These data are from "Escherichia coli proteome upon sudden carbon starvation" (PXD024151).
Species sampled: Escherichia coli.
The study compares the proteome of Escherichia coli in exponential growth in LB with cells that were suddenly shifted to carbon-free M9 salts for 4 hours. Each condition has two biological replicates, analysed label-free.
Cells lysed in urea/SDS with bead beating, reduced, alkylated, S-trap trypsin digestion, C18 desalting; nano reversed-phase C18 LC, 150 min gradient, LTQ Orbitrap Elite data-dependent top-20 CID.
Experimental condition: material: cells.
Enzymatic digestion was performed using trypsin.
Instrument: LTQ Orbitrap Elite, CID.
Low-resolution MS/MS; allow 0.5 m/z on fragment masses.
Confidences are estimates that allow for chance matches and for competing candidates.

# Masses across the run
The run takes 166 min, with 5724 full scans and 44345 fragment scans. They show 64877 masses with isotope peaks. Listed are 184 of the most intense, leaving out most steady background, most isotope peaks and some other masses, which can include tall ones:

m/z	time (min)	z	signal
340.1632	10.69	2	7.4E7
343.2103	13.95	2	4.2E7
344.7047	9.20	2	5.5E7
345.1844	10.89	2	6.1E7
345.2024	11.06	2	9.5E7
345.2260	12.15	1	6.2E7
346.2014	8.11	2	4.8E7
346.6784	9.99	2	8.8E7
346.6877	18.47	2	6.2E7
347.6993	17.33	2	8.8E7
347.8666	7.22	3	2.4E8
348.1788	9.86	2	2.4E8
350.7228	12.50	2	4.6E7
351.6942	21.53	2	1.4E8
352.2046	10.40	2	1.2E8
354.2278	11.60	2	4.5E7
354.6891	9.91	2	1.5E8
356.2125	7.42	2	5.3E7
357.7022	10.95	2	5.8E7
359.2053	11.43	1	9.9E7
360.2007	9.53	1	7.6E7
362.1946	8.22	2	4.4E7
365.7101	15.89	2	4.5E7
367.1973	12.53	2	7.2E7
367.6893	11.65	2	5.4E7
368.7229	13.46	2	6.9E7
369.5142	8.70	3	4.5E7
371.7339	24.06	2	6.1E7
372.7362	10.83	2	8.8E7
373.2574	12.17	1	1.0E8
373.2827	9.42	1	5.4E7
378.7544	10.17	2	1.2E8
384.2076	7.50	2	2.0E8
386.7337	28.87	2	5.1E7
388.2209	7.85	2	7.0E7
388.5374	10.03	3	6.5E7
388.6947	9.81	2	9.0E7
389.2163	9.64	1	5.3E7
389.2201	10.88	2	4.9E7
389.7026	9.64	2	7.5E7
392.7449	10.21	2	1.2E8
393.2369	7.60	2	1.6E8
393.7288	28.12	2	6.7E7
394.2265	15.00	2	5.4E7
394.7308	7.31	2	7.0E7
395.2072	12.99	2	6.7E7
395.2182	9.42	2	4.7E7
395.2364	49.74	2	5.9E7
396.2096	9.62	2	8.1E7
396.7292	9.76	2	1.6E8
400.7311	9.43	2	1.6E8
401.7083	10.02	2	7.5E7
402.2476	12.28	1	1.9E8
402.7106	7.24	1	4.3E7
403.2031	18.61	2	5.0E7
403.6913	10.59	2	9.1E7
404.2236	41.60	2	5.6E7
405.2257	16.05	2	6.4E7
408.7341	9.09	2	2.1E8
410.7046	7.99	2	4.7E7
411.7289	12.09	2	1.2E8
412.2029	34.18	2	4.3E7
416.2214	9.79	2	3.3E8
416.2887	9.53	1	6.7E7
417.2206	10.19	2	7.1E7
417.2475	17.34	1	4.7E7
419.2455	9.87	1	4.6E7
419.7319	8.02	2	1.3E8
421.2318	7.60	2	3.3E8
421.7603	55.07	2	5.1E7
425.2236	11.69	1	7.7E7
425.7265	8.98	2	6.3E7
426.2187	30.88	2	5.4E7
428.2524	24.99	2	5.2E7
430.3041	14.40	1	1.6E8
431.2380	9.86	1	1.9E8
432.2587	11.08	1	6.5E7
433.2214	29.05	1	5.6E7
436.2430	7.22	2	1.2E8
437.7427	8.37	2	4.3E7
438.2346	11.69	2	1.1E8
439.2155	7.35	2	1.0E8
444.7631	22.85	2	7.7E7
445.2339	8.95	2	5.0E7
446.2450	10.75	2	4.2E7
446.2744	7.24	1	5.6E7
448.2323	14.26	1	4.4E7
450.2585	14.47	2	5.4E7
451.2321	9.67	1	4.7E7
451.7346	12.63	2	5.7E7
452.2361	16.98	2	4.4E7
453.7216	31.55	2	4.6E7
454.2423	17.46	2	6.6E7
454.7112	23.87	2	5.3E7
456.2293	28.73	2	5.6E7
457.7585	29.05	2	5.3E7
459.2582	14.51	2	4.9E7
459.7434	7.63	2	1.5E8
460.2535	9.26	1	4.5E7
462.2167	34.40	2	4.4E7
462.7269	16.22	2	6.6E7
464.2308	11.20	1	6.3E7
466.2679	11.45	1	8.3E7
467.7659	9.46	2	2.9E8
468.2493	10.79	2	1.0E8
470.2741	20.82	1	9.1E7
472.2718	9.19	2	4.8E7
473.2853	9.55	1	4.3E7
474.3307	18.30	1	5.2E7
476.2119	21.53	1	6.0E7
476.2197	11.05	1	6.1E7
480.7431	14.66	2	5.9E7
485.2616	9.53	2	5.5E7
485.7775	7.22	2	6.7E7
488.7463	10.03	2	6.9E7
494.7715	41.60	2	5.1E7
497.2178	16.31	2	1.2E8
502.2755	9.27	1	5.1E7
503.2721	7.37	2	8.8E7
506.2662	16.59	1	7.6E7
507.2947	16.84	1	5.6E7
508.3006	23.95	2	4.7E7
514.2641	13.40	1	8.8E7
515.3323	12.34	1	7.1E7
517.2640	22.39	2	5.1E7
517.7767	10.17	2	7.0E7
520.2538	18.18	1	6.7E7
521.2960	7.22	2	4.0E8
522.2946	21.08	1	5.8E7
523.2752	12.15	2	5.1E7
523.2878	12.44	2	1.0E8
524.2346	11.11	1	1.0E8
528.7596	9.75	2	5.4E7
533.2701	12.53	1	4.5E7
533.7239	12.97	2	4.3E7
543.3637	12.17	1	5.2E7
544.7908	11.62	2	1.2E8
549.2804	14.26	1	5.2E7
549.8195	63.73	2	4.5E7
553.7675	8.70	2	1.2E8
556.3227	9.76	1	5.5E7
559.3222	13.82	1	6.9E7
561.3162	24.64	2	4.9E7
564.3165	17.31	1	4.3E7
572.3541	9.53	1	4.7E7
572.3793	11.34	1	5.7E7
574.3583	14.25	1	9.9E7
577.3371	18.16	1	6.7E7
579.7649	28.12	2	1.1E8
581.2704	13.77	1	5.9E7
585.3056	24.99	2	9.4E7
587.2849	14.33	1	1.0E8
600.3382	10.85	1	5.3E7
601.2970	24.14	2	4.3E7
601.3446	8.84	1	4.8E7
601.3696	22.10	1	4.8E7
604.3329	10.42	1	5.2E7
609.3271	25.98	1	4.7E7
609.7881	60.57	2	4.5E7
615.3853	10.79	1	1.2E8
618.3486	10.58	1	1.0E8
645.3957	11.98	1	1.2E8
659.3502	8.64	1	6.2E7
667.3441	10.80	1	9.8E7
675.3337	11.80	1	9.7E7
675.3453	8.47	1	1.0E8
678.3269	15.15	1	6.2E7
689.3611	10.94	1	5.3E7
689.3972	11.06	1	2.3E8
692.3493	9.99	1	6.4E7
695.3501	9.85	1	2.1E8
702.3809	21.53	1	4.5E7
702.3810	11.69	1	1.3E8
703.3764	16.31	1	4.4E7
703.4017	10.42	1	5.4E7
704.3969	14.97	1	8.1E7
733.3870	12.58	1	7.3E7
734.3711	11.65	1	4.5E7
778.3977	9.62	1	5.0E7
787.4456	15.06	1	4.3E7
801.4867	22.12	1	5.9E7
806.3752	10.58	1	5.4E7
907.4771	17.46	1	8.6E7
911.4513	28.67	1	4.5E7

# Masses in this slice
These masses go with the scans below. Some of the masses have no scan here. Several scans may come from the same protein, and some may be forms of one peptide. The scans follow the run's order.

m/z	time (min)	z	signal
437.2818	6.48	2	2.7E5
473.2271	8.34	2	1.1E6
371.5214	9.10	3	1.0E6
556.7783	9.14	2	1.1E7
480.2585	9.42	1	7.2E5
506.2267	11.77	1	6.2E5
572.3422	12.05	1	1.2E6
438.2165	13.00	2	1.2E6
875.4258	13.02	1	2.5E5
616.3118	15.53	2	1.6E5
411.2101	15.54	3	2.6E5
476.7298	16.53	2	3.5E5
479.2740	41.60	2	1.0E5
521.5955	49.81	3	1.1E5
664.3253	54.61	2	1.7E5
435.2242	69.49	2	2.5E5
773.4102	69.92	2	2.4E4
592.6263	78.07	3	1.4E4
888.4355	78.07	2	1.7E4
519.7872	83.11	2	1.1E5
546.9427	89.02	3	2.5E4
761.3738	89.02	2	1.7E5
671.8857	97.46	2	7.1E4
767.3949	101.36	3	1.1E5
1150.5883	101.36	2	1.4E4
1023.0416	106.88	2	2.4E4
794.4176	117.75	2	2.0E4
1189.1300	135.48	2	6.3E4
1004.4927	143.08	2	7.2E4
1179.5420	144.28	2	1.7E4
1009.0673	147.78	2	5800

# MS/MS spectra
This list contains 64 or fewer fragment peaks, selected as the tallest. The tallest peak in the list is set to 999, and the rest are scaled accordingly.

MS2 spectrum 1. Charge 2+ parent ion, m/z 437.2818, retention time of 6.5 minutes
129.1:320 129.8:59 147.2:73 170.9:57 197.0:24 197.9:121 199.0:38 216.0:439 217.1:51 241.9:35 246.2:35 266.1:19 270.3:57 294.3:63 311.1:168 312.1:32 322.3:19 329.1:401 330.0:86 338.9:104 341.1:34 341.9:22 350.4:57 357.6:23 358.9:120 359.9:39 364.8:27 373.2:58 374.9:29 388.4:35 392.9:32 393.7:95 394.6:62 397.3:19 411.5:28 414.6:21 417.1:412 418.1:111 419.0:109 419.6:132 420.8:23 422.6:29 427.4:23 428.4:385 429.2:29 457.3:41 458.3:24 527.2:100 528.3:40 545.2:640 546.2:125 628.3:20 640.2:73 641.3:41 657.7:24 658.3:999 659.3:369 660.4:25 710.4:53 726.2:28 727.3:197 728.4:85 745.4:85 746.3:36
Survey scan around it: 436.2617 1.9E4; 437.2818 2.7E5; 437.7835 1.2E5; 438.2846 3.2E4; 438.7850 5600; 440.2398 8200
Marked peaks: 129.1 (y1-H2O); 197.9 (b2-H2O); 216.0 (b2); 246.2 (y2); 311.1 (b3-H2O); 329.1 (b3); 393.7 (y7^2); 417.1 (y4); 418.1 (y4 isotope); 428.4 (parent-H2O^2); 457.3 (b4); 527.2 (y5-H2O); 545.2 (y5); 546.2 (y5 isotope); 628.3 (b6); 658.3 (y6); 659.3 (y6 isotope); 710.4 (b7-NH3); 727.3 (b7); 728.4 (b7 isotope)
Rank 1: SKIKGNVK (confidence 99%)

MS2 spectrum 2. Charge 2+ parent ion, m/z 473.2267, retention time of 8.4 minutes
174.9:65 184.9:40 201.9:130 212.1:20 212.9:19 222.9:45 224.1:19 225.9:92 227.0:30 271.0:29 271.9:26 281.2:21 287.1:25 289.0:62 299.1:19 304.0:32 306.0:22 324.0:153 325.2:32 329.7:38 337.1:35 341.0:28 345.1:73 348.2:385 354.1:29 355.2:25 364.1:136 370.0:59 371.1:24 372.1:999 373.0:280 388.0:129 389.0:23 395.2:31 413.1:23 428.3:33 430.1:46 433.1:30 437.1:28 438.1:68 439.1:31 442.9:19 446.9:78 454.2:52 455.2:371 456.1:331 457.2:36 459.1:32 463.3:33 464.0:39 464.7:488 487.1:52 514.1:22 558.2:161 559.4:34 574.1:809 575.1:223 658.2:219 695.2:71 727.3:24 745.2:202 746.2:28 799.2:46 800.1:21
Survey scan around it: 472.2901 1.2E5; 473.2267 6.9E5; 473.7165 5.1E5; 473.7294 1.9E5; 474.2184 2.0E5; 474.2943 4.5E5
Marked peaks: 222.9 (a2); 348.2 (y6^2); 354.1 (y3-H2O); 370.0 (b3-H2O); 372.1 (y3); 373.0 (y3 isotope); 388.0 (b3); 389.0 (b3 isotope); 459.1 (b4); 487.1 (y4); 558.2 (y5); 574.1 (b5); 575.1 (b5 isotope); 695.2 (y6); 799.2 (b7); 800.1 (b7 isotope)
Rank 1: SYHADPQK (confidence 99%)

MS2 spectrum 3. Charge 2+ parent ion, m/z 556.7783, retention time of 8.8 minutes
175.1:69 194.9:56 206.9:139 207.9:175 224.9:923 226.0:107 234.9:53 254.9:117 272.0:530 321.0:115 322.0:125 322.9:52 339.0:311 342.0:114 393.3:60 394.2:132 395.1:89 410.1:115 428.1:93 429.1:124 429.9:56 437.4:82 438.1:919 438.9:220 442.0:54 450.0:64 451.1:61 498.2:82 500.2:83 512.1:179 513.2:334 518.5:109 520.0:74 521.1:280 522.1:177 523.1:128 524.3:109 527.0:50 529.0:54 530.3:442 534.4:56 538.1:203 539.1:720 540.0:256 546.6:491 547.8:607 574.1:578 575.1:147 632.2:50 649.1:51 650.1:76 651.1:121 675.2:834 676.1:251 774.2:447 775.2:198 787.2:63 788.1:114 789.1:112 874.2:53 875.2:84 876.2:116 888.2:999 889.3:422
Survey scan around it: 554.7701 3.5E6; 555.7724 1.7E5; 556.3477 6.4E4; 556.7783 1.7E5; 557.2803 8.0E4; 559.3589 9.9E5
Marked peaks: 175.1 (y1); 206.9 (b2-H2O); 224.9 (b2); 321.0 (b3-H2O); 322.0 (b3-NH3); 339.0 (b3); 410.1 (a4); 438.1 (b4); 438.9 (b4 isotope); 513.2 (y9^2); 521.1 (b5-H2O); 539.1 (b5); 540.0 (b5 isotope); 547.8 (parent-H2O^2); 574.1 (y5); 575.1 (y5 isotope); 675.2 (y6); 676.1 (y6 isotope); 774.2 (y7); 775.2 (y7 isotope); 888.2 (y8); 889.3 (y8 isotope)
Rank 1: SHNVTPNTSR (confidence 99%)

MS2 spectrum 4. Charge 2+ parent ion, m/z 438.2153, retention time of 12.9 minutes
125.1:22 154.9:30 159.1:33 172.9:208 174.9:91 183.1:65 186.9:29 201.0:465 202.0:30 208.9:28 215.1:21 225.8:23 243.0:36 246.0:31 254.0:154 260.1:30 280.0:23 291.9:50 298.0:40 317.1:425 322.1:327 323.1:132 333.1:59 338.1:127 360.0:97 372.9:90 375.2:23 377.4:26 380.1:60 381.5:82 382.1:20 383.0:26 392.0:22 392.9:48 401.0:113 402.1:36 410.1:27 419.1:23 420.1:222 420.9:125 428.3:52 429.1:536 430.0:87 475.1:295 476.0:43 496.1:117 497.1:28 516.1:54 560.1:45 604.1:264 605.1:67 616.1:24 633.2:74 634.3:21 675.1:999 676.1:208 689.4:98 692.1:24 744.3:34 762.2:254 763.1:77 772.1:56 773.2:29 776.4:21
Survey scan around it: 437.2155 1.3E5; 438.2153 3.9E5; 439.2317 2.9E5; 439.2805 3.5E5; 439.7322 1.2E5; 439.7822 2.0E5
Marked peaks: 172.9 (a2); 174.9 (y1); 201.0 (b2); 246.0 (y2); 254.0 (b3-H2O); 338.1 (y6^2); 360.0 (y3); 381.5 (y7^2); 383.0 (b4-H2O); 401.0 (b4); 402.1 (b4 isotope); 429.1 (parent-H2O^2); 475.1 (y4); 476.0 (y4 isotope); 516.1 (b5); 604.1 (y5); 605.1 (y5 isotope); 675.1 (y6); 676.1 (y6 isotope); 762.2 (y7); 763.1 (y7 isotope)
Rank 1: LSAEDNAR (confidence 99%)

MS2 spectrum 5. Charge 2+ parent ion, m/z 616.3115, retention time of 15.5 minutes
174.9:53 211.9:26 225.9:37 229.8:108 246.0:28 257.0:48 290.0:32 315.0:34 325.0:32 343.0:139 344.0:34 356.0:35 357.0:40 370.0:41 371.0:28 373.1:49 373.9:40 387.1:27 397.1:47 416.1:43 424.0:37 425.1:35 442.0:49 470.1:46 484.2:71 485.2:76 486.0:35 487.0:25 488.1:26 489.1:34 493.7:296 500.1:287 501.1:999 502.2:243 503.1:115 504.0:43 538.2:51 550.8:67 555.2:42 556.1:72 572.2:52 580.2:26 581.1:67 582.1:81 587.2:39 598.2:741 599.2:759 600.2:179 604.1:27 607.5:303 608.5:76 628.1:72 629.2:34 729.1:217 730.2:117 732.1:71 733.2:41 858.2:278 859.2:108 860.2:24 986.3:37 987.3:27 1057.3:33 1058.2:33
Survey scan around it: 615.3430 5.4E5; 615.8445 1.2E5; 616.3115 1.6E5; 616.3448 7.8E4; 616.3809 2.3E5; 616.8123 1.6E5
Marked peaks: 174.9 (y1); 290.0 (y2); 356.0 (b3-H2O); 357.0 (b3-NH3); 373.9 (b3); 493.7 (y8^2); 500.1 (y4); 503.1 (b4); 504.0 (b4 isotope); 604.1 (b5); 607.5 (parent-H2O^2); 628.1 (y5); 629.2 (y5 isotope); 729.1 (y6); 730.2 (y6 isotope); 732.1 (b6); 733.2 (b6 isotope); 858.2 (y7); 859.2 (y7 isotope); 986.3 (y8); 987.3 (y8 isotope); 1057.3 (b9)
Rank 1: MNKETQPIDR (confidence 99%)

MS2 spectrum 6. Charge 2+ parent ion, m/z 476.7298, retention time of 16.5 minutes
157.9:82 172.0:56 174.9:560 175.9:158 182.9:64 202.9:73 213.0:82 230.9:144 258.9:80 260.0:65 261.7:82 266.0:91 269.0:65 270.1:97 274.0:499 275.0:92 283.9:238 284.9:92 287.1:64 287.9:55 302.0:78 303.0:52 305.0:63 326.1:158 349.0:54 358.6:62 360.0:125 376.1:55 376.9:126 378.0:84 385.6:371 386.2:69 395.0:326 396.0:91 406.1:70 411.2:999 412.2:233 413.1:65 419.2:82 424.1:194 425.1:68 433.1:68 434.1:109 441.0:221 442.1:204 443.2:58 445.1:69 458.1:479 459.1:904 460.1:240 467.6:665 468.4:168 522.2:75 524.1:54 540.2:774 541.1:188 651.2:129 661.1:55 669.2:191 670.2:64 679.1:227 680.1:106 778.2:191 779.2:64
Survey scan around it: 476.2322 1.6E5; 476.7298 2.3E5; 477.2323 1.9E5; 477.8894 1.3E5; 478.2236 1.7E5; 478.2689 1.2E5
Marked peaks: 174.9 (y1); 182.9 (b2); 266.0 (b3-H2O); 274.0 (y2); 283.9 (b3); 385.6 (y6^2); 395.0 (b4-H2O); 411.2 (y3); 412.2 (y3 isotope); 413.1 (b4); 467.6 (parent-H2O^2); 522.2 (y4-H2O); 524.1 (b5-H2O); 540.2 (y4); 541.1 (y4 isotope); 661.1 (b6-H2O); 669.2 (y5); 670.2 (y5 isotope); 679.1 (b6); 680.1 (b6 isotope); 778.2 (b7); 779.2 (b7 isotope)
Rank 1: (pyro)-QATEEHVR (confidence 99%)

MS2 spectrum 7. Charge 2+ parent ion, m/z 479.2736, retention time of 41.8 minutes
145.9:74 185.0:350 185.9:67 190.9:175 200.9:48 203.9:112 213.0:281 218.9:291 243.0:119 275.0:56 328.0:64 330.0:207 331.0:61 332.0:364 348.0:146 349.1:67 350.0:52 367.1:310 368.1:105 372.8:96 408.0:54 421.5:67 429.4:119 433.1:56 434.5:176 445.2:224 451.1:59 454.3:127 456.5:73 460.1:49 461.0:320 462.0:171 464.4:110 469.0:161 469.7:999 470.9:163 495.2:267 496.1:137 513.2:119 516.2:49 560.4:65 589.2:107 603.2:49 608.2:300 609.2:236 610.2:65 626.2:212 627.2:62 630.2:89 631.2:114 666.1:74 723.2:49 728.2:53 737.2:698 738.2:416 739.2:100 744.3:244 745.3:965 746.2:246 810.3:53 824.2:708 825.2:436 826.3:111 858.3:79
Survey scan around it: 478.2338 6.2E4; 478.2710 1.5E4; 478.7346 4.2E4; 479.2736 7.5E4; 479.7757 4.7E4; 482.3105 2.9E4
Marked peaks: 185.0 (a2); 200.9 (y2-NH3); 213.0 (b2); 275.0 (y3); 328.0 (b3); 332.0 (y4); 445.2 (y5); 495.2 (b5-H2O); 513.2 (b5); 516.2 (y6); 608.2 (b6-H2O); 626.2 (b6); 627.2 (b6 isotope); 630.2 (y7); 723.2 (b8-NH3); 728.2 (y8-NH3); 745.3 (y8); 746.2 (y8 isotope); 858.3 (y9)
Rank 1: VLDNAIGGKA (confidence 99%)

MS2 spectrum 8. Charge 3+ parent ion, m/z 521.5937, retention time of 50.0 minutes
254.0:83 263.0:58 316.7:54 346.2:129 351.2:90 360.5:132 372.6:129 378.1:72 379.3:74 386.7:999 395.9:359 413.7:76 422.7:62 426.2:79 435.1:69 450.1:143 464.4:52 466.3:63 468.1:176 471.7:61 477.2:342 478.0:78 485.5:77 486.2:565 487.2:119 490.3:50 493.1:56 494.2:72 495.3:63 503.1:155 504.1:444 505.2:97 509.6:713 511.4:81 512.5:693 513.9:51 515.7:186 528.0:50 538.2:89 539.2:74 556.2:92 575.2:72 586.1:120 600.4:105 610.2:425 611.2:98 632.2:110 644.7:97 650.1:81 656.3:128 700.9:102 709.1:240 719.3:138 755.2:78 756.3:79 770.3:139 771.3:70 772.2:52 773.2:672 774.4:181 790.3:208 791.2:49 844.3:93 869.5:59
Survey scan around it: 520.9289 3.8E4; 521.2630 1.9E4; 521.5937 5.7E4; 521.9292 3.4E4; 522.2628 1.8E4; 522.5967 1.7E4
Marked peaks: 316.7 (b6^2); 346.2 (y3); 351.2 (b7-H2O^2); 386.7 (b8-H2O^2); 395.9 (b8^2); 422.7 (y7^2); 466.3 (y8^2); 468.1 (b9-H2O^2); 477.2 (b9^2); 486.2 (b4-H2O); 504.1 (b4); 505.2 (b4 isotope); 515.7 (parent-H2O^3); 575.2 (b5); 600.4 (b11-H2O^2); 610.2 (y5); 611.2 (y5 isotope); 632.2 (b6); 644.7 (b12^2); 719.3 (b7); 756.3 (y6-NH3); 773.2 (y6); 774.4 (y6 isotope); 790.3 (b8); 791.2 (b8 isotope); 844.3 (y7)
Rank 1: RYPSAGSAYTYAQK (confidence 99%)

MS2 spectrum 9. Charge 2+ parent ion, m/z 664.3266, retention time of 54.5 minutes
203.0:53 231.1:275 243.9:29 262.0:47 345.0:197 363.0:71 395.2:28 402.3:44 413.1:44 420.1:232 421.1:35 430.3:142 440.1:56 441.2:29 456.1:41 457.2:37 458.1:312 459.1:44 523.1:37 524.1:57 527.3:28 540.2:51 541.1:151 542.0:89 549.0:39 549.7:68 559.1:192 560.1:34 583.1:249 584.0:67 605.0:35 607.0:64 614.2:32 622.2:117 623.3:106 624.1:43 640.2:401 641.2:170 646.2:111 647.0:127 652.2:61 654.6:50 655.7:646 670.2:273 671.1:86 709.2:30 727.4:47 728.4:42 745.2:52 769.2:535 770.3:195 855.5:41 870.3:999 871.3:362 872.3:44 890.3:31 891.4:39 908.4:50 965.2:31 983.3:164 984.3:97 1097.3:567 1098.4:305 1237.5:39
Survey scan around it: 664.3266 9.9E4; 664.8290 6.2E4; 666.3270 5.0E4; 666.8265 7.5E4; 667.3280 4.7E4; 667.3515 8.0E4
Marked peaks: 203.0 (a2); 231.1 (b2); 243.9 (y2-H2O); 262.0 (y2); 345.0 (b3); 363.0 (y3); 420.1 (y4); 421.1 (y4 isotope); 440.1 (b4-H2O); 458.1 (b4); 459.1 (b4 isotope); 541.1 (b5-H2O); 559.1 (b5); 560.1 (b5 isotope); 583.1 (y5); 584.0 (y5 isotope); 640.2 (b6-H2O); 652.2 (y6-H2O); 670.2 (y6); 671.1 (y6 isotope); 745.2 (b7); 769.2 (y7); 770.3 (y7 isotope); 870.3 (y8); 871.3 (y8 isotope); 890.3 (b8-H2O); 908.4 (b8); 983.3 (y9); 984.3 (y9 isotope); 1097.3 (y10); 1098.4 (y10 isotope)
Rank 1: TENLTVSYGTDK (confidence 99%)

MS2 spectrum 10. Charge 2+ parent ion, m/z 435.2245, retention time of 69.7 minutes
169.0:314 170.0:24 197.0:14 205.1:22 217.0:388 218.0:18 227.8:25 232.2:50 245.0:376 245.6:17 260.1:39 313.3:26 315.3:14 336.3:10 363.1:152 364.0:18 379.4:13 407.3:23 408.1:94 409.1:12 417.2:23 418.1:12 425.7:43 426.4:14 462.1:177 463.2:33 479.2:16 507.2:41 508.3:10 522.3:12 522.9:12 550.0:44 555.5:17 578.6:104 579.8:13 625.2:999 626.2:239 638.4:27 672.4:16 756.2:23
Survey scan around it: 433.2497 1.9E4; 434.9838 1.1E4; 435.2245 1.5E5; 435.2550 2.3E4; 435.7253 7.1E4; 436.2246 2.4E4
Marked peaks: 217.0 (a2); 245.0 (b2); 313.3 (y5^2); 363.1 (y3); 364.0 (y3 isotope); 408.1 (b3); 409.1 (b3 isotope); 462.1 (y4); 463.2 (y4 isotope); 507.2 (b4); 508.3 (b4 isotope); 625.2 (y5); 626.2 (y5 isotope); 638.4 (b5); 756.2 (y6)
Rank 1: LMYVMGR (confidence 99%)

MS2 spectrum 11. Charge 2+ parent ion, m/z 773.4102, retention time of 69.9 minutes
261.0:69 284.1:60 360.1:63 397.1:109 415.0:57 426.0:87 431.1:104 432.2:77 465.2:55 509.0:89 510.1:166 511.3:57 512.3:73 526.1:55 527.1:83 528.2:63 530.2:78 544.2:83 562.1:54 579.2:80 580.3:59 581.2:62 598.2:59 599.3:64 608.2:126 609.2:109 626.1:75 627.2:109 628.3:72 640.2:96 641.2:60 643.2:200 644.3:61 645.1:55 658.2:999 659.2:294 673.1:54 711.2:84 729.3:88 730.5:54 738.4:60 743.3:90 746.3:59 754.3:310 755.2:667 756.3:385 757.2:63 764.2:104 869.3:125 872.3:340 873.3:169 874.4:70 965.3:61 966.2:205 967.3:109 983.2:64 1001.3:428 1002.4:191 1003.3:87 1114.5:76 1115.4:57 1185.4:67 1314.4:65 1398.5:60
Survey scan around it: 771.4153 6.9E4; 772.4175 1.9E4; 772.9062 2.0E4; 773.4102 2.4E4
Marked peaks: 360.1 (b3); 415.0 (y3-NH3); 431.1 (b4); 526.1 (b5-H2O); 527.1 (b5-NH3); 544.2 (b5); 640.2 (y5-H2O); 658.2 (y5); 659.2 (y5 isotope); 673.1 (b6); 746.3 (a7); 754.3 (y6-NH3); 869.3 (b8-H2O); 872.3 (y7); 873.3 (y7 isotope); 966.2 (b9-H2O); 967.3 (b9-H2O isotope); 983.2 (y8-H2O); 1001.3 (y8); 1002.4 (y8 isotope); 1114.5 (y9); 1115.4 (y9 isotope); 1185.4 (y10); 1398.5 (b12)
Rank 1: VMEAIETLPEREK picked at isotope +1 (confidence 99%)

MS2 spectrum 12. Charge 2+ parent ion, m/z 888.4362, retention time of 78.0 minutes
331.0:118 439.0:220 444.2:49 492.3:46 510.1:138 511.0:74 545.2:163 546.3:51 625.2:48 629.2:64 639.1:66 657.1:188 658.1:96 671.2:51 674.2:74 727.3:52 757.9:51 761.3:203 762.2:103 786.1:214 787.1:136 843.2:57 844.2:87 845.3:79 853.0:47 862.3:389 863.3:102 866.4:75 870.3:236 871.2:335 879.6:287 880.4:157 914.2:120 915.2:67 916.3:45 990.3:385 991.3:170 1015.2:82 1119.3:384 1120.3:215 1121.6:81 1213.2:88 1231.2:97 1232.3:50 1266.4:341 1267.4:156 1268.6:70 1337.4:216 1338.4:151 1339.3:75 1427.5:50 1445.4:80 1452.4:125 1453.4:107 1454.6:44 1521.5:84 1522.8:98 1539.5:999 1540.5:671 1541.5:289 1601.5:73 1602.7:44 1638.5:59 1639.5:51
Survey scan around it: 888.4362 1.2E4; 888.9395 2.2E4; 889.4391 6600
Marked peaks: 331.0 (y3); 439.0 (b4); 444.2 (y4); 510.1 (b5); 545.2 (y5); 546.3 (y5 isotope); 629.2 (a6); 639.1 (b6-H2O); 657.1 (b6); 658.1 (b6 isotope); 674.2 (y6); 761.3 (y7); 762.2 (y7 isotope); 786.1 (b7); 787.1 (b7 isotope); 844.2 (y8-H2O); 862.3 (y8); 863.3 (y8 isotope); 879.6 (parent-H2O^2); 914.2 (b8); 915.2 (b8 isotope); 990.3 (y9); 991.3 (y9 isotope); 1015.2 (b9); 1119.3 (y10); 1120.3 (y10 isotope); 1213.2 (b11-H2O); 1231.2 (b11); 1232.3 (b11 isotope); 1266.4 (y11); 1267.4 (y11 isotope); 1337.4 (y12); 1338.4 (y12 isotope); 1427.5 (b13-H2O); 1445.4 (b13); 1452.4 (y13); 1453.4 (y13 isotope); 1521.5 (y14-H2O); 1539.5 (y14); 1540.5 (y14 isotope); 1601.5 (b15); 1638.5 (y15); 1639.5 (y15 isotope)
Rank 1: HVSDAFEQTSETIGVR (confidence 99%)

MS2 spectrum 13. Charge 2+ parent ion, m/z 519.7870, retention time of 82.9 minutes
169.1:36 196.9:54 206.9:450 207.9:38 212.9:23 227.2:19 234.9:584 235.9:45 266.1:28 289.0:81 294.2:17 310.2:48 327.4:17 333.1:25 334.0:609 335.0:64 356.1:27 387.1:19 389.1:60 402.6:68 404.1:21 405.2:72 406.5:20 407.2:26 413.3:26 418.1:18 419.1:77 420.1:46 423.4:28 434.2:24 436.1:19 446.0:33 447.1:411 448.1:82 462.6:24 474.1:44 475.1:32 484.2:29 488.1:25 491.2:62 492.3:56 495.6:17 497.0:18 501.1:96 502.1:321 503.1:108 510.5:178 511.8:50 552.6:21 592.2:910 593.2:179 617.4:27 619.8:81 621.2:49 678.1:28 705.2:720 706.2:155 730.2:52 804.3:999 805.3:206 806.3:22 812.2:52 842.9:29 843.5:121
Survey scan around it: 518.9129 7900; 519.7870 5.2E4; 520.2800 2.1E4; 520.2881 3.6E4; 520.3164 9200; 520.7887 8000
Marked peaks: 206.9 (a2); 234.9 (b2); 334.0 (b3); 402.6 (y7^2); 419.1 (a4); 447.1 (b4); 448.1 (b4 isotope); 484.2 (y8^2); 510.5 (parent-H2O^2); 592.2 (y5); 593.2 (y5 isotope); 705.2 (y6); 706.2 (y6 isotope); 804.3 (y7); 805.3 (y7 isotope)
Rank 1: AYVLPNSFK (confidence 99%)

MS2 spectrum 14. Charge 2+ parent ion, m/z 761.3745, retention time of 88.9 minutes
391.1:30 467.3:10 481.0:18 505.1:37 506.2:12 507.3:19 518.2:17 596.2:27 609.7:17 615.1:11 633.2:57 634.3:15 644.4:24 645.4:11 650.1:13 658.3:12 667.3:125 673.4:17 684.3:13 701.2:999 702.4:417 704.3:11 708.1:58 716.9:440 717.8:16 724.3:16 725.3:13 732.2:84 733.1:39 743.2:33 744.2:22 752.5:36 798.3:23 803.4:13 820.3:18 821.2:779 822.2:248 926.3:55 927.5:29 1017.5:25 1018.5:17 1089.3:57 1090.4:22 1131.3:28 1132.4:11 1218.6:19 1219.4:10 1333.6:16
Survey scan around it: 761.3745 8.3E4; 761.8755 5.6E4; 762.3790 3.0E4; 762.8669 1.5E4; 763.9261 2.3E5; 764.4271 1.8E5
Marked peaks: 391.1 (b3); 505.1 (b4); 506.2 (b4 isotope); 596.2 (y5); 644.4 (y11^2); 667.3 (b11^2); 701.2 (b6); 702.4 (b6 isotope); 716.9 (b12^2); 798.3 (b7); 821.2 (y7); 822.2 (y7 isotope); 926.3 (b8); 1017.5 (y9); 1018.5 (y9 isotope); 1089.3 (b9); 1090.4 (b9 isotope); 1131.3 (y10); 1132.4 (y10 isotope)
Rank 1: SFRNPVPQYEDVA (confidence 99%)

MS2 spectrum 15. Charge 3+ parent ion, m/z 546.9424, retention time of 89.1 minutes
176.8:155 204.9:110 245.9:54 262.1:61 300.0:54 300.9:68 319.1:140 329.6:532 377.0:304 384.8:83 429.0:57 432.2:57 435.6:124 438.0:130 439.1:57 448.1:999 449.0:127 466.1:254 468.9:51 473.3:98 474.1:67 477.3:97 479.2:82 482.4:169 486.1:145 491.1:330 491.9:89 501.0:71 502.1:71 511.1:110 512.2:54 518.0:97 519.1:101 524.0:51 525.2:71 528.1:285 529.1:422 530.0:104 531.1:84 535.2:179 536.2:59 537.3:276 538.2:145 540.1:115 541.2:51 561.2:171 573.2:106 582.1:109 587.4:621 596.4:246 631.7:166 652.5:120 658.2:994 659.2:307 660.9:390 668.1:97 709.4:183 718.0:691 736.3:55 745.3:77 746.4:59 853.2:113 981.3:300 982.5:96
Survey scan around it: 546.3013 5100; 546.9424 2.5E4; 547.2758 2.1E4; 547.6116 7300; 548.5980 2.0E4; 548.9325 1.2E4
Marked peaks: 204.9 (b2); 245.9 (y2); 300.9 (b3-H2O); 319.1 (b3); 329.6 (y6^2); 377.0 (y3); 448.1 (y4); 466.1 (b4); 486.1 (y9^2); 491.1 (b9^2); 528.1 (y14^3); 561.2 (y5); 587.4 (y11^2); 596.4 (b11^2); 631.7 (b12^2); 658.2 (y6); 659.2 (y6 isotope); 660.9 (y12^2); 668.1 (b6); 718.0 (y13^2); 853.2 (b8); 981.3 (b9); 982.5 (b9 isotope)
Rank 1: GFNFSDGKQPLAMAR (confidence 99%)

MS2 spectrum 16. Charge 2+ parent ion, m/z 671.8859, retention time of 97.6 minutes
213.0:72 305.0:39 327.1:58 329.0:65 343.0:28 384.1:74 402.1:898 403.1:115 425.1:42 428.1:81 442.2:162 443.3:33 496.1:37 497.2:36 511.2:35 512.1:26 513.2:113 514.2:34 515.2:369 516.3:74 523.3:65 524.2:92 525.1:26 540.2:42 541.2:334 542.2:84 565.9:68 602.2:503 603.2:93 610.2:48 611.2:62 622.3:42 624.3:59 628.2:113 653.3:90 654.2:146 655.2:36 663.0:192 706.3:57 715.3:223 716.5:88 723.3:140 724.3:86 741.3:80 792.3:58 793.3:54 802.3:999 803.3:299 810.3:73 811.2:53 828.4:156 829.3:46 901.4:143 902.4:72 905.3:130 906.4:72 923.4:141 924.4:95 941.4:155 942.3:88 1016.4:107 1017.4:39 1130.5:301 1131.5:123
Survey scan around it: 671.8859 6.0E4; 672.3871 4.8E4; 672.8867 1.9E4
Marked peaks: 213.0 (b2); 305.0 (y3); 327.1 (b3); 384.1 (y4-H2O); 402.1 (y4); 403.1 (y4 isotope); 425.1 (b4-NH3); 442.2 (b4); 443.3 (b4 isotope); 513.2 (a5); 515.2 (y5); 516.3 (y5 isotope); 523.3 (b5-H2O); 524.2 (b5-NH3); 525.1 (b5-NH3 isotope); 541.2 (b5); 542.2 (b5 isotope); 565.9 (y11^2); 602.2 (y6); 603.2 (y6 isotope); 610.2 (b6-H2O); 611.2 (b6-NH3); 622.3 (y12^2); 628.2 (b6); 663.0 (parent-H2O^2); 715.3 (y7); 716.5 (y7 isotope); 723.3 (b7-H2O); 741.3 (b7); 802.3 (y8); 803.3 (y8 isotope); 810.3 (b8-H2O); 828.4 (b8); 829.3 (b8 isotope); 901.4 (y9); 902.4 (y9 isotope); 923.4 (b9-H2O); 941.4 (b9); 942.3 (b9 isotope); 1016.4 (y10); 1017.4 (y10 isotope); 1130.5 (y11); 1131.5 (y11 isotope)
Rank 1: VLNDVSLSLPTGK (confidence 99%)

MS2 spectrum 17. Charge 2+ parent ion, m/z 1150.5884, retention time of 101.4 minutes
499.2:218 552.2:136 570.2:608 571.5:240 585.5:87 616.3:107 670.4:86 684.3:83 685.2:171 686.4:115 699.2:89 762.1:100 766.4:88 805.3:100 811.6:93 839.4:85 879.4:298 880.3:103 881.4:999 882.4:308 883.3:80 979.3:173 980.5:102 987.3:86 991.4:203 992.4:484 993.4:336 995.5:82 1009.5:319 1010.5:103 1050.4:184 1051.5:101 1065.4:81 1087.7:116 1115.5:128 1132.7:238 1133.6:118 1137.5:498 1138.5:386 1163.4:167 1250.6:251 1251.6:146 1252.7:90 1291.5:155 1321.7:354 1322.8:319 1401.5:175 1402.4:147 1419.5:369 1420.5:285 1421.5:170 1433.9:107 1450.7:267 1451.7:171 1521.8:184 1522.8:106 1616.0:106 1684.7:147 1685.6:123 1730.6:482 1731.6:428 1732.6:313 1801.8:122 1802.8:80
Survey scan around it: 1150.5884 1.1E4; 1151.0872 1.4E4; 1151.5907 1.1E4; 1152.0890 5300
Marked peaks: 499.2 (y5); 552.2 (y6-H2O); 570.2 (y6); 616.3 (b6); 685.2 (y7); 766.4 (y8-H2O); 881.4 (y9); 882.4 (y9 isotope); 979.3 (b9); 980.5 (b9 isotope); 991.4 (y10-H2O); 992.4 (y10-NH3); 993.4 (y10-NH3 isotope); 1009.5 (y10); 1010.5 (y10 isotope); 1050.4 (b10); 1051.5 (b10 isotope); 1137.5 (y11); 1138.5 (y11 isotope); 1163.4 (b11); 1250.6 (y12); 1251.6 (y12 isotope); 1291.5 (b12); 1321.7 (y13); 1322.8 (y13 isotope); 1419.5 (b13); 1420.5 (b13 isotope); 1450.7 (y14); 1451.7 (y14 isotope); 1521.8 (y15); 1522.8 (y15 isotope); 1684.7 (y16); 1685.6 (y16 isotope); 1730.6 (b16); 1731.6 (b16 isotope); 1801.8 (b17); 1802.8 (b17 isotope)
Rank 1: VGWSADYAEALKQPVDAPSPAK (confidence 99%)

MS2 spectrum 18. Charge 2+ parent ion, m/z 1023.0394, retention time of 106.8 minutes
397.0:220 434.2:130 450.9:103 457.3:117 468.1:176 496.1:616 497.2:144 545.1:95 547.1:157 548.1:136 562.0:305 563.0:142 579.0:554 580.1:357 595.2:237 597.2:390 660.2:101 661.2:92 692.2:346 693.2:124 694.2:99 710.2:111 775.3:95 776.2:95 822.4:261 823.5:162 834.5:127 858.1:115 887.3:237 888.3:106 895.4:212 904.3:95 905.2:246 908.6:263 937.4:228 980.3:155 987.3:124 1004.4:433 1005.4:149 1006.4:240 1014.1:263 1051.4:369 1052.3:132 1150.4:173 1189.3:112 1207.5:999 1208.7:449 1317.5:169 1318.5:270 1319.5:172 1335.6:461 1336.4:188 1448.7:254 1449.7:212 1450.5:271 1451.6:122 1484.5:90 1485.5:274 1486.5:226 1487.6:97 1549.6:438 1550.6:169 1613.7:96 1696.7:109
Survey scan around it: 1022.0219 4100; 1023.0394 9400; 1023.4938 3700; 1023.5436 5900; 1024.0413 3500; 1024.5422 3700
Marked peaks: 397.0 (b4); 468.1 (a5); 496.1 (b5); 497.2 (b5 isotope); 579.0 (b6-H2O); 595.2 (y5); 597.2 (b6); 692.2 (b7-H2O); 710.2 (b7); 775.3 (y14^2); 822.4 (y7); 823.5 (y7 isotope); 895.4 (b9); 937.4 (y8); 1014.1 (parent-H2O^2); 1051.4 (y9); 1052.3 (y9 isotope); 1150.4 (y10); 1207.5 (y11); 1318.5 (y12-NH3); 1319.5 (y12-NH3 isotope); 1335.6 (y12); 1336.4 (y12 isotope); 1448.7 (y13); 1449.7 (y13 isotope); 1450.5 (b14); 1451.6 (b14 isotope); 1549.6 (y14); 1550.6 (y14 isotope); 1613.7 (b15); 1696.7 (b16-H2O)
Rank 1: (pyro)-QGNNVTLQGVNDKVYTLAK (confidence 99%)

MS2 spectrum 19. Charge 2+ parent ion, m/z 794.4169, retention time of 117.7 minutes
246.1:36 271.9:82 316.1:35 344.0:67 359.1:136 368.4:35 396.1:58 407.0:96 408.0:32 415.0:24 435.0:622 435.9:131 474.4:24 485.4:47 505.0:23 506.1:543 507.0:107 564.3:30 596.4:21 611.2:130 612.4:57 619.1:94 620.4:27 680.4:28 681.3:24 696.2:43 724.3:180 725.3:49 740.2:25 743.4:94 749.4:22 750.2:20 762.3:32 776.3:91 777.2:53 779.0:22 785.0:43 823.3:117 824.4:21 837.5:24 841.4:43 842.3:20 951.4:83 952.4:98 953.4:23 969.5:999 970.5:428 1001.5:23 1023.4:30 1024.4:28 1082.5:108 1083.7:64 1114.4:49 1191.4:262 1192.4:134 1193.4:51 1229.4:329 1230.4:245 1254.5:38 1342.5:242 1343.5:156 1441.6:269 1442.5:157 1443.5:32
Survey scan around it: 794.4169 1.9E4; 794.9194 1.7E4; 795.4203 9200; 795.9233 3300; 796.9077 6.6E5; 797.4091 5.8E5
Marked peaks: 246.1 (y2); 271.9 (b2); 359.1 (y3); 407.0 (a3); 435.0 (b3); 435.9 (b3 isotope); 485.4 (y8^2); 506.1 (b4); 507.0 (b4 isotope); 619.1 (b5); 743.4 (y6); 951.4 (y8-H2O); 952.4 (y8-NH3); 953.4 (y8-NH3 isotope); 969.5 (y8); 970.5 (y8 isotope); 1082.5 (y9); 1114.4 (b9); 1229.4 (b10); 1230.4 (b10 isotope); 1342.5 (b11); 1343.5 (b11 isotope); 1441.6 (b12); 1442.5 (b12 isotope)
Rank 1: (pyro)-QC(cam)YALPERLDLVK (confidence 99%)

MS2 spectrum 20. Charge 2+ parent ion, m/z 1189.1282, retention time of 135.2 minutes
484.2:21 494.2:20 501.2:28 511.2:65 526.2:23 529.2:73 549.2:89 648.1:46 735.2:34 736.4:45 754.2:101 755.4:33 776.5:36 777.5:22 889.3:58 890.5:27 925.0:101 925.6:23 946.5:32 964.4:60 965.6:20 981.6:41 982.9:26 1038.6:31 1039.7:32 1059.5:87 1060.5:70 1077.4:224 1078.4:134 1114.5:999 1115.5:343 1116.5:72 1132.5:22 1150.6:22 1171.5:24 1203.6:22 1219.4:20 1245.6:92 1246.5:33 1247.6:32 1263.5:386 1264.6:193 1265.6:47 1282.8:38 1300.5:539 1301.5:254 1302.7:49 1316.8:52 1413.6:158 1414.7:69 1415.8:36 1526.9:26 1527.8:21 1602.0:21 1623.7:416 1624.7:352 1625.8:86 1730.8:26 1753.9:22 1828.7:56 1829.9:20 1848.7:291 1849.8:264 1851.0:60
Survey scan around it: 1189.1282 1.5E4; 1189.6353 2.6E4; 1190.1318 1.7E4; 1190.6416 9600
Marked peaks: 501.2 (a5); 511.2 (b5-H2O); 529.2 (b5); 549.2 (y5); 648.1 (y6); 754.2 (b7); 889.3 (y8); 925.0 (y16^2); 964.4 (b9); 1059.5 (b10-H2O); 1077.4 (b10); 1078.4 (b10 isotope); 1114.5 (y10); 1115.5 (y10 isotope); 1245.6 (b11-H2O); 1263.5 (b11); 1264.6 (b11 isotope); 1300.5 (y11); 1301.5 (y11 isotope); 1413.6 (y12); 1414.7 (y12 isotope); 1623.7 (y14); 1624.7 (y14 isotope); 1848.7 (y16); 1849.8 (y16 isotope)
Rank 1: TAQDLPQPLLWPQLQVSEGEK (confidence 99%)

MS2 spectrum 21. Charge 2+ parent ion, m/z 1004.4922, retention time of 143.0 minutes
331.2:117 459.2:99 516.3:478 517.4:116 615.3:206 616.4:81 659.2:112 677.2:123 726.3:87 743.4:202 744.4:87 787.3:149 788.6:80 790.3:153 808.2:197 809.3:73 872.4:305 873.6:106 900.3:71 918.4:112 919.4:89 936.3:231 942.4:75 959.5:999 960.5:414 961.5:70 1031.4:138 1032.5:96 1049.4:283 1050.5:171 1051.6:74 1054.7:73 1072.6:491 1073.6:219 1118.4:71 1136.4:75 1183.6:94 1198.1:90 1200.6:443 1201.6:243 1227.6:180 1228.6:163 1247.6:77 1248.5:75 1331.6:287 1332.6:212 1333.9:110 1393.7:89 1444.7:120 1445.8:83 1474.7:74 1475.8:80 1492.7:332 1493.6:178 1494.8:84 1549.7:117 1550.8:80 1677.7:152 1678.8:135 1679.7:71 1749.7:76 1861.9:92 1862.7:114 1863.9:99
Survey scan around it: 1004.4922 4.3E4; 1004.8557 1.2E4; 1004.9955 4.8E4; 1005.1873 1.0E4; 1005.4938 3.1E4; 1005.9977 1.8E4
Marked peaks: 331.2 (y3); 459.2 (y4); 516.3 (y5); 517.4 (y5 isotope); 615.3 (y6); 616.4 (y6 isotope); 659.2 (b6-H2O); 677.2 (b6); 726.3 (y7-NH3); 743.4 (y7); 744.4 (y7 isotope); 787.3 (y14^2); 790.3 (b7-H2O); 808.2 (b7); 809.3 (b7 isotope); 872.4 (y8); 873.6 (y8 isotope); 918.4 (b8-H2O); 936.3 (b8); 942.4 (y9-NH3); 959.5 (y9); 960.5 (y9 isotope); 1031.4 (b9-H2O); 1032.5 (b9-H2O isotope); 1049.4 (b9); 1050.5 (b9 isotope); 1054.7 (y10-H2O); 1072.6 (y10); 1073.6 (y10 isotope); 1118.4 (b10-H2O); 1136.4 (b10); 1183.6 (y11-NH3); 1200.6 (y11); 1201.6 (y11 isotope); 1247.6 (b11-H2O); 1331.6 (y12); 1332.6 (y12 isotope); 1393.7 (b12); 1444.7 (y13); 1445.8 (y13 isotope); 1474.7 (b13-H2O); 1492.7 (b13); 1493.6 (b13 isotope); 1549.7 (b14); 1550.8 (b14 isotope); 1677.7 (b15); 1678.8 (b15 isotope); 1861.9 (b17); 1862.7 (b17 isotope)
Rank 1: MTDSELMQLSEQVGQALK (confidence 99%)

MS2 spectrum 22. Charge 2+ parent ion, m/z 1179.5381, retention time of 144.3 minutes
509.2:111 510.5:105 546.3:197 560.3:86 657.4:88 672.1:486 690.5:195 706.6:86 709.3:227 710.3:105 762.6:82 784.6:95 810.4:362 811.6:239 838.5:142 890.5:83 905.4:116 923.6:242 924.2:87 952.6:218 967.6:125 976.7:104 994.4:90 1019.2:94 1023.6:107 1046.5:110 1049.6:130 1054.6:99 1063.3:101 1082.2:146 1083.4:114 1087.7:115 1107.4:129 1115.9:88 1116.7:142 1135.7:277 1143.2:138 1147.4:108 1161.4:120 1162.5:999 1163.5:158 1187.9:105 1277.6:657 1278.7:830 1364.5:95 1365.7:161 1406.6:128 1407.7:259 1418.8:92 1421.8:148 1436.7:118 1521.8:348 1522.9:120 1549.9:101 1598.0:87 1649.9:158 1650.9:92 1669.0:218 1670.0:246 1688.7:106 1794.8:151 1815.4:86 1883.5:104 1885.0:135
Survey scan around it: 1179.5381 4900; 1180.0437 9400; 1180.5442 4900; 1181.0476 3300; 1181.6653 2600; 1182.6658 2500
Marked peaks: 509.2 (b5-H2O); 546.3 (y5); 690.5 (b6); 709.3 (y6); 710.3 (y6 isotope); 810.4 (y7); 923.6 (y8); 952.6 (b8); 994.4 (y9); 1277.6 (y11); 1364.5 (b11); 1406.6 (y12); 1418.8 (b12-NH3); 1521.8 (y13); 1522.9 (y13 isotope); 1649.9 (b14); 1650.9 (b14 isotope); 1669.0 (y14); 1670.0 (y14 isotope); 1794.8 (b15-H2O)
Rank 1: (pyro)-QSVQTYFDEPWALTYANADR (confidence 99%)

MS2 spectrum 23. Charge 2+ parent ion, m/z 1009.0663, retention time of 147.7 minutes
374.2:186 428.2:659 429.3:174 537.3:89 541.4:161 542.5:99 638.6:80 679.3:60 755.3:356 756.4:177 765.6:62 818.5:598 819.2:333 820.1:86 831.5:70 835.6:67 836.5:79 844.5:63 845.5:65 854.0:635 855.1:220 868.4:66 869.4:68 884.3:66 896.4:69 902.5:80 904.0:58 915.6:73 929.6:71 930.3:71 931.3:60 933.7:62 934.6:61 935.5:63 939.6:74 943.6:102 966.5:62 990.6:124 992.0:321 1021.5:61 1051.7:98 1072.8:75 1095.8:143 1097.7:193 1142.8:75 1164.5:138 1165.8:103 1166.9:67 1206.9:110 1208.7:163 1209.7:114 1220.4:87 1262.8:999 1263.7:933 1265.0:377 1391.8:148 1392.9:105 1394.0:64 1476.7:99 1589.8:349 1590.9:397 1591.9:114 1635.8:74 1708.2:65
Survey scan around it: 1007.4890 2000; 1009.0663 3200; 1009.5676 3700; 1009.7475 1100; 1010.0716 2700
Marked peaks: 428.2 (y4); 429.3 (y4 isotope); 541.4 (y5); 755.3 (b6); 756.4 (b6 isotope); 818.5 (y15^2); 835.6 (y8-H2O); 836.5 (y8-NH3); 854.0 (y16^2); 966.5 (y9); 1164.5 (b10); 1165.8 (y11); 1166.9 (y11 isotope); 1262.8 (y12); 1263.7 (y12 isotope); 1391.8 (y13); 1392.9 (y13 isotope); 1476.7 (b13); 1589.8 (b14); 1590.9 (b14 isotope); 1635.8 (y15)
Rank 1: YFAPFEPAQIQALIPLAK (confidence 90%)

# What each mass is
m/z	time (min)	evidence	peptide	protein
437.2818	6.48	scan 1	SKIKGNVK	cspE
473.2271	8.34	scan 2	SYHADPQK	nagZ
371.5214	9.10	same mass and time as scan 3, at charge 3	SHNVTPNTSR	plaP
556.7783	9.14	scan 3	SHNVTPNTSR	plaP
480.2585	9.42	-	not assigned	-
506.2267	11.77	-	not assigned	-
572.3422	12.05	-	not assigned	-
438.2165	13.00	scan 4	LSAEDNAR	fecE
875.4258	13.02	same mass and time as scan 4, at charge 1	LSAEDNAR	fecE
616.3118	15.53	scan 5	MNKETQPIDR	yciN
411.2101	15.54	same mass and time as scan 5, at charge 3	MNKETQPIDR	yciN
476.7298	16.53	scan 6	(pyro)-QATEEHVR	ycgM
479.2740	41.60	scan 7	VLDNAIGGKA	fhuD
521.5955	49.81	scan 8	RYPSAGSAYTYAQK	plaP
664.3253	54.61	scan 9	TENLTVSYGTDK	fecE
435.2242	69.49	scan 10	LMYVMGR	plaP
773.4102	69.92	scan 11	VMEAIETLPEREK picked at isotope +1	fliA
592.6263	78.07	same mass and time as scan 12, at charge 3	HVSDAFEQTSETIGVR	mukF
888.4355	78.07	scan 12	HVSDAFEQTSETIGVR	mukF
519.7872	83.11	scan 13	AYVLPNSFK	waaF
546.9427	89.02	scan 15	GFNFSDGKQPLAMAR	fhuD
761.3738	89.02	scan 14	SFRNPVPQYEDVA	plaP
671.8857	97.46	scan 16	VLNDVSLSLPTGK	fecE
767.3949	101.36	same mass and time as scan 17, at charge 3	VGWSADYAEALKQPVDAPSPAK	yecD
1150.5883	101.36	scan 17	VGWSADYAEALKQPVDAPSPAK	yecD
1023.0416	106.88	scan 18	(pyro)-QGNNVTLQGVNDKVYTLAK	mlaB
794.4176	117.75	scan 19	(pyro)-QC(cam)YALPERLDLVK	rnr
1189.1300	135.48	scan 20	TAQDLPQPLLWPQLQVSEGEK	waaF
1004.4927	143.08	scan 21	MTDSELMQLSEQVGQALK	pncC
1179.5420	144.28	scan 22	(pyro)-QSVQTYFDEPWALTYANADR	mukF
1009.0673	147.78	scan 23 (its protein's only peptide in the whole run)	YFAPFEPAQIQALIPLAK	amiD (rests on one peptide)

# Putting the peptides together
- Scans 3, 8, 10 and 14: 4 peptides of Low-affinity putrescine importer PlaP (plaP, P0AA48). These scans cover residues 2-11, 75-88, 311-317 and 440-452 of its 452 residues.
- Scans 4, 9 and 16: 3 peptides of Fe(3+) dicitrate transport ATP-binding protein FecE (fecE, P15031). These scans cover residues 5-29 and 111-118 of its 255 residues.
- Scans 7 and 15: 2 peptides of Iron(3+)-hydroxamate-binding protein FhuD (fhuD, P07822). These scans cover residues 121-135 and 287-296 of its 296 residues.
- Scans 12 and 22: 2 peptides of Chromosome partition protein MukF (mukF, P60293). These scans cover residues 58-73 and 303-322 of its 440 residues.
- Scans 13 and 20: 2 peptides of Lipopolysaccharide heptosyltransferase 2 (waaF, P37692). These scans cover residues 84-92 and 147-167 of its 348 residues.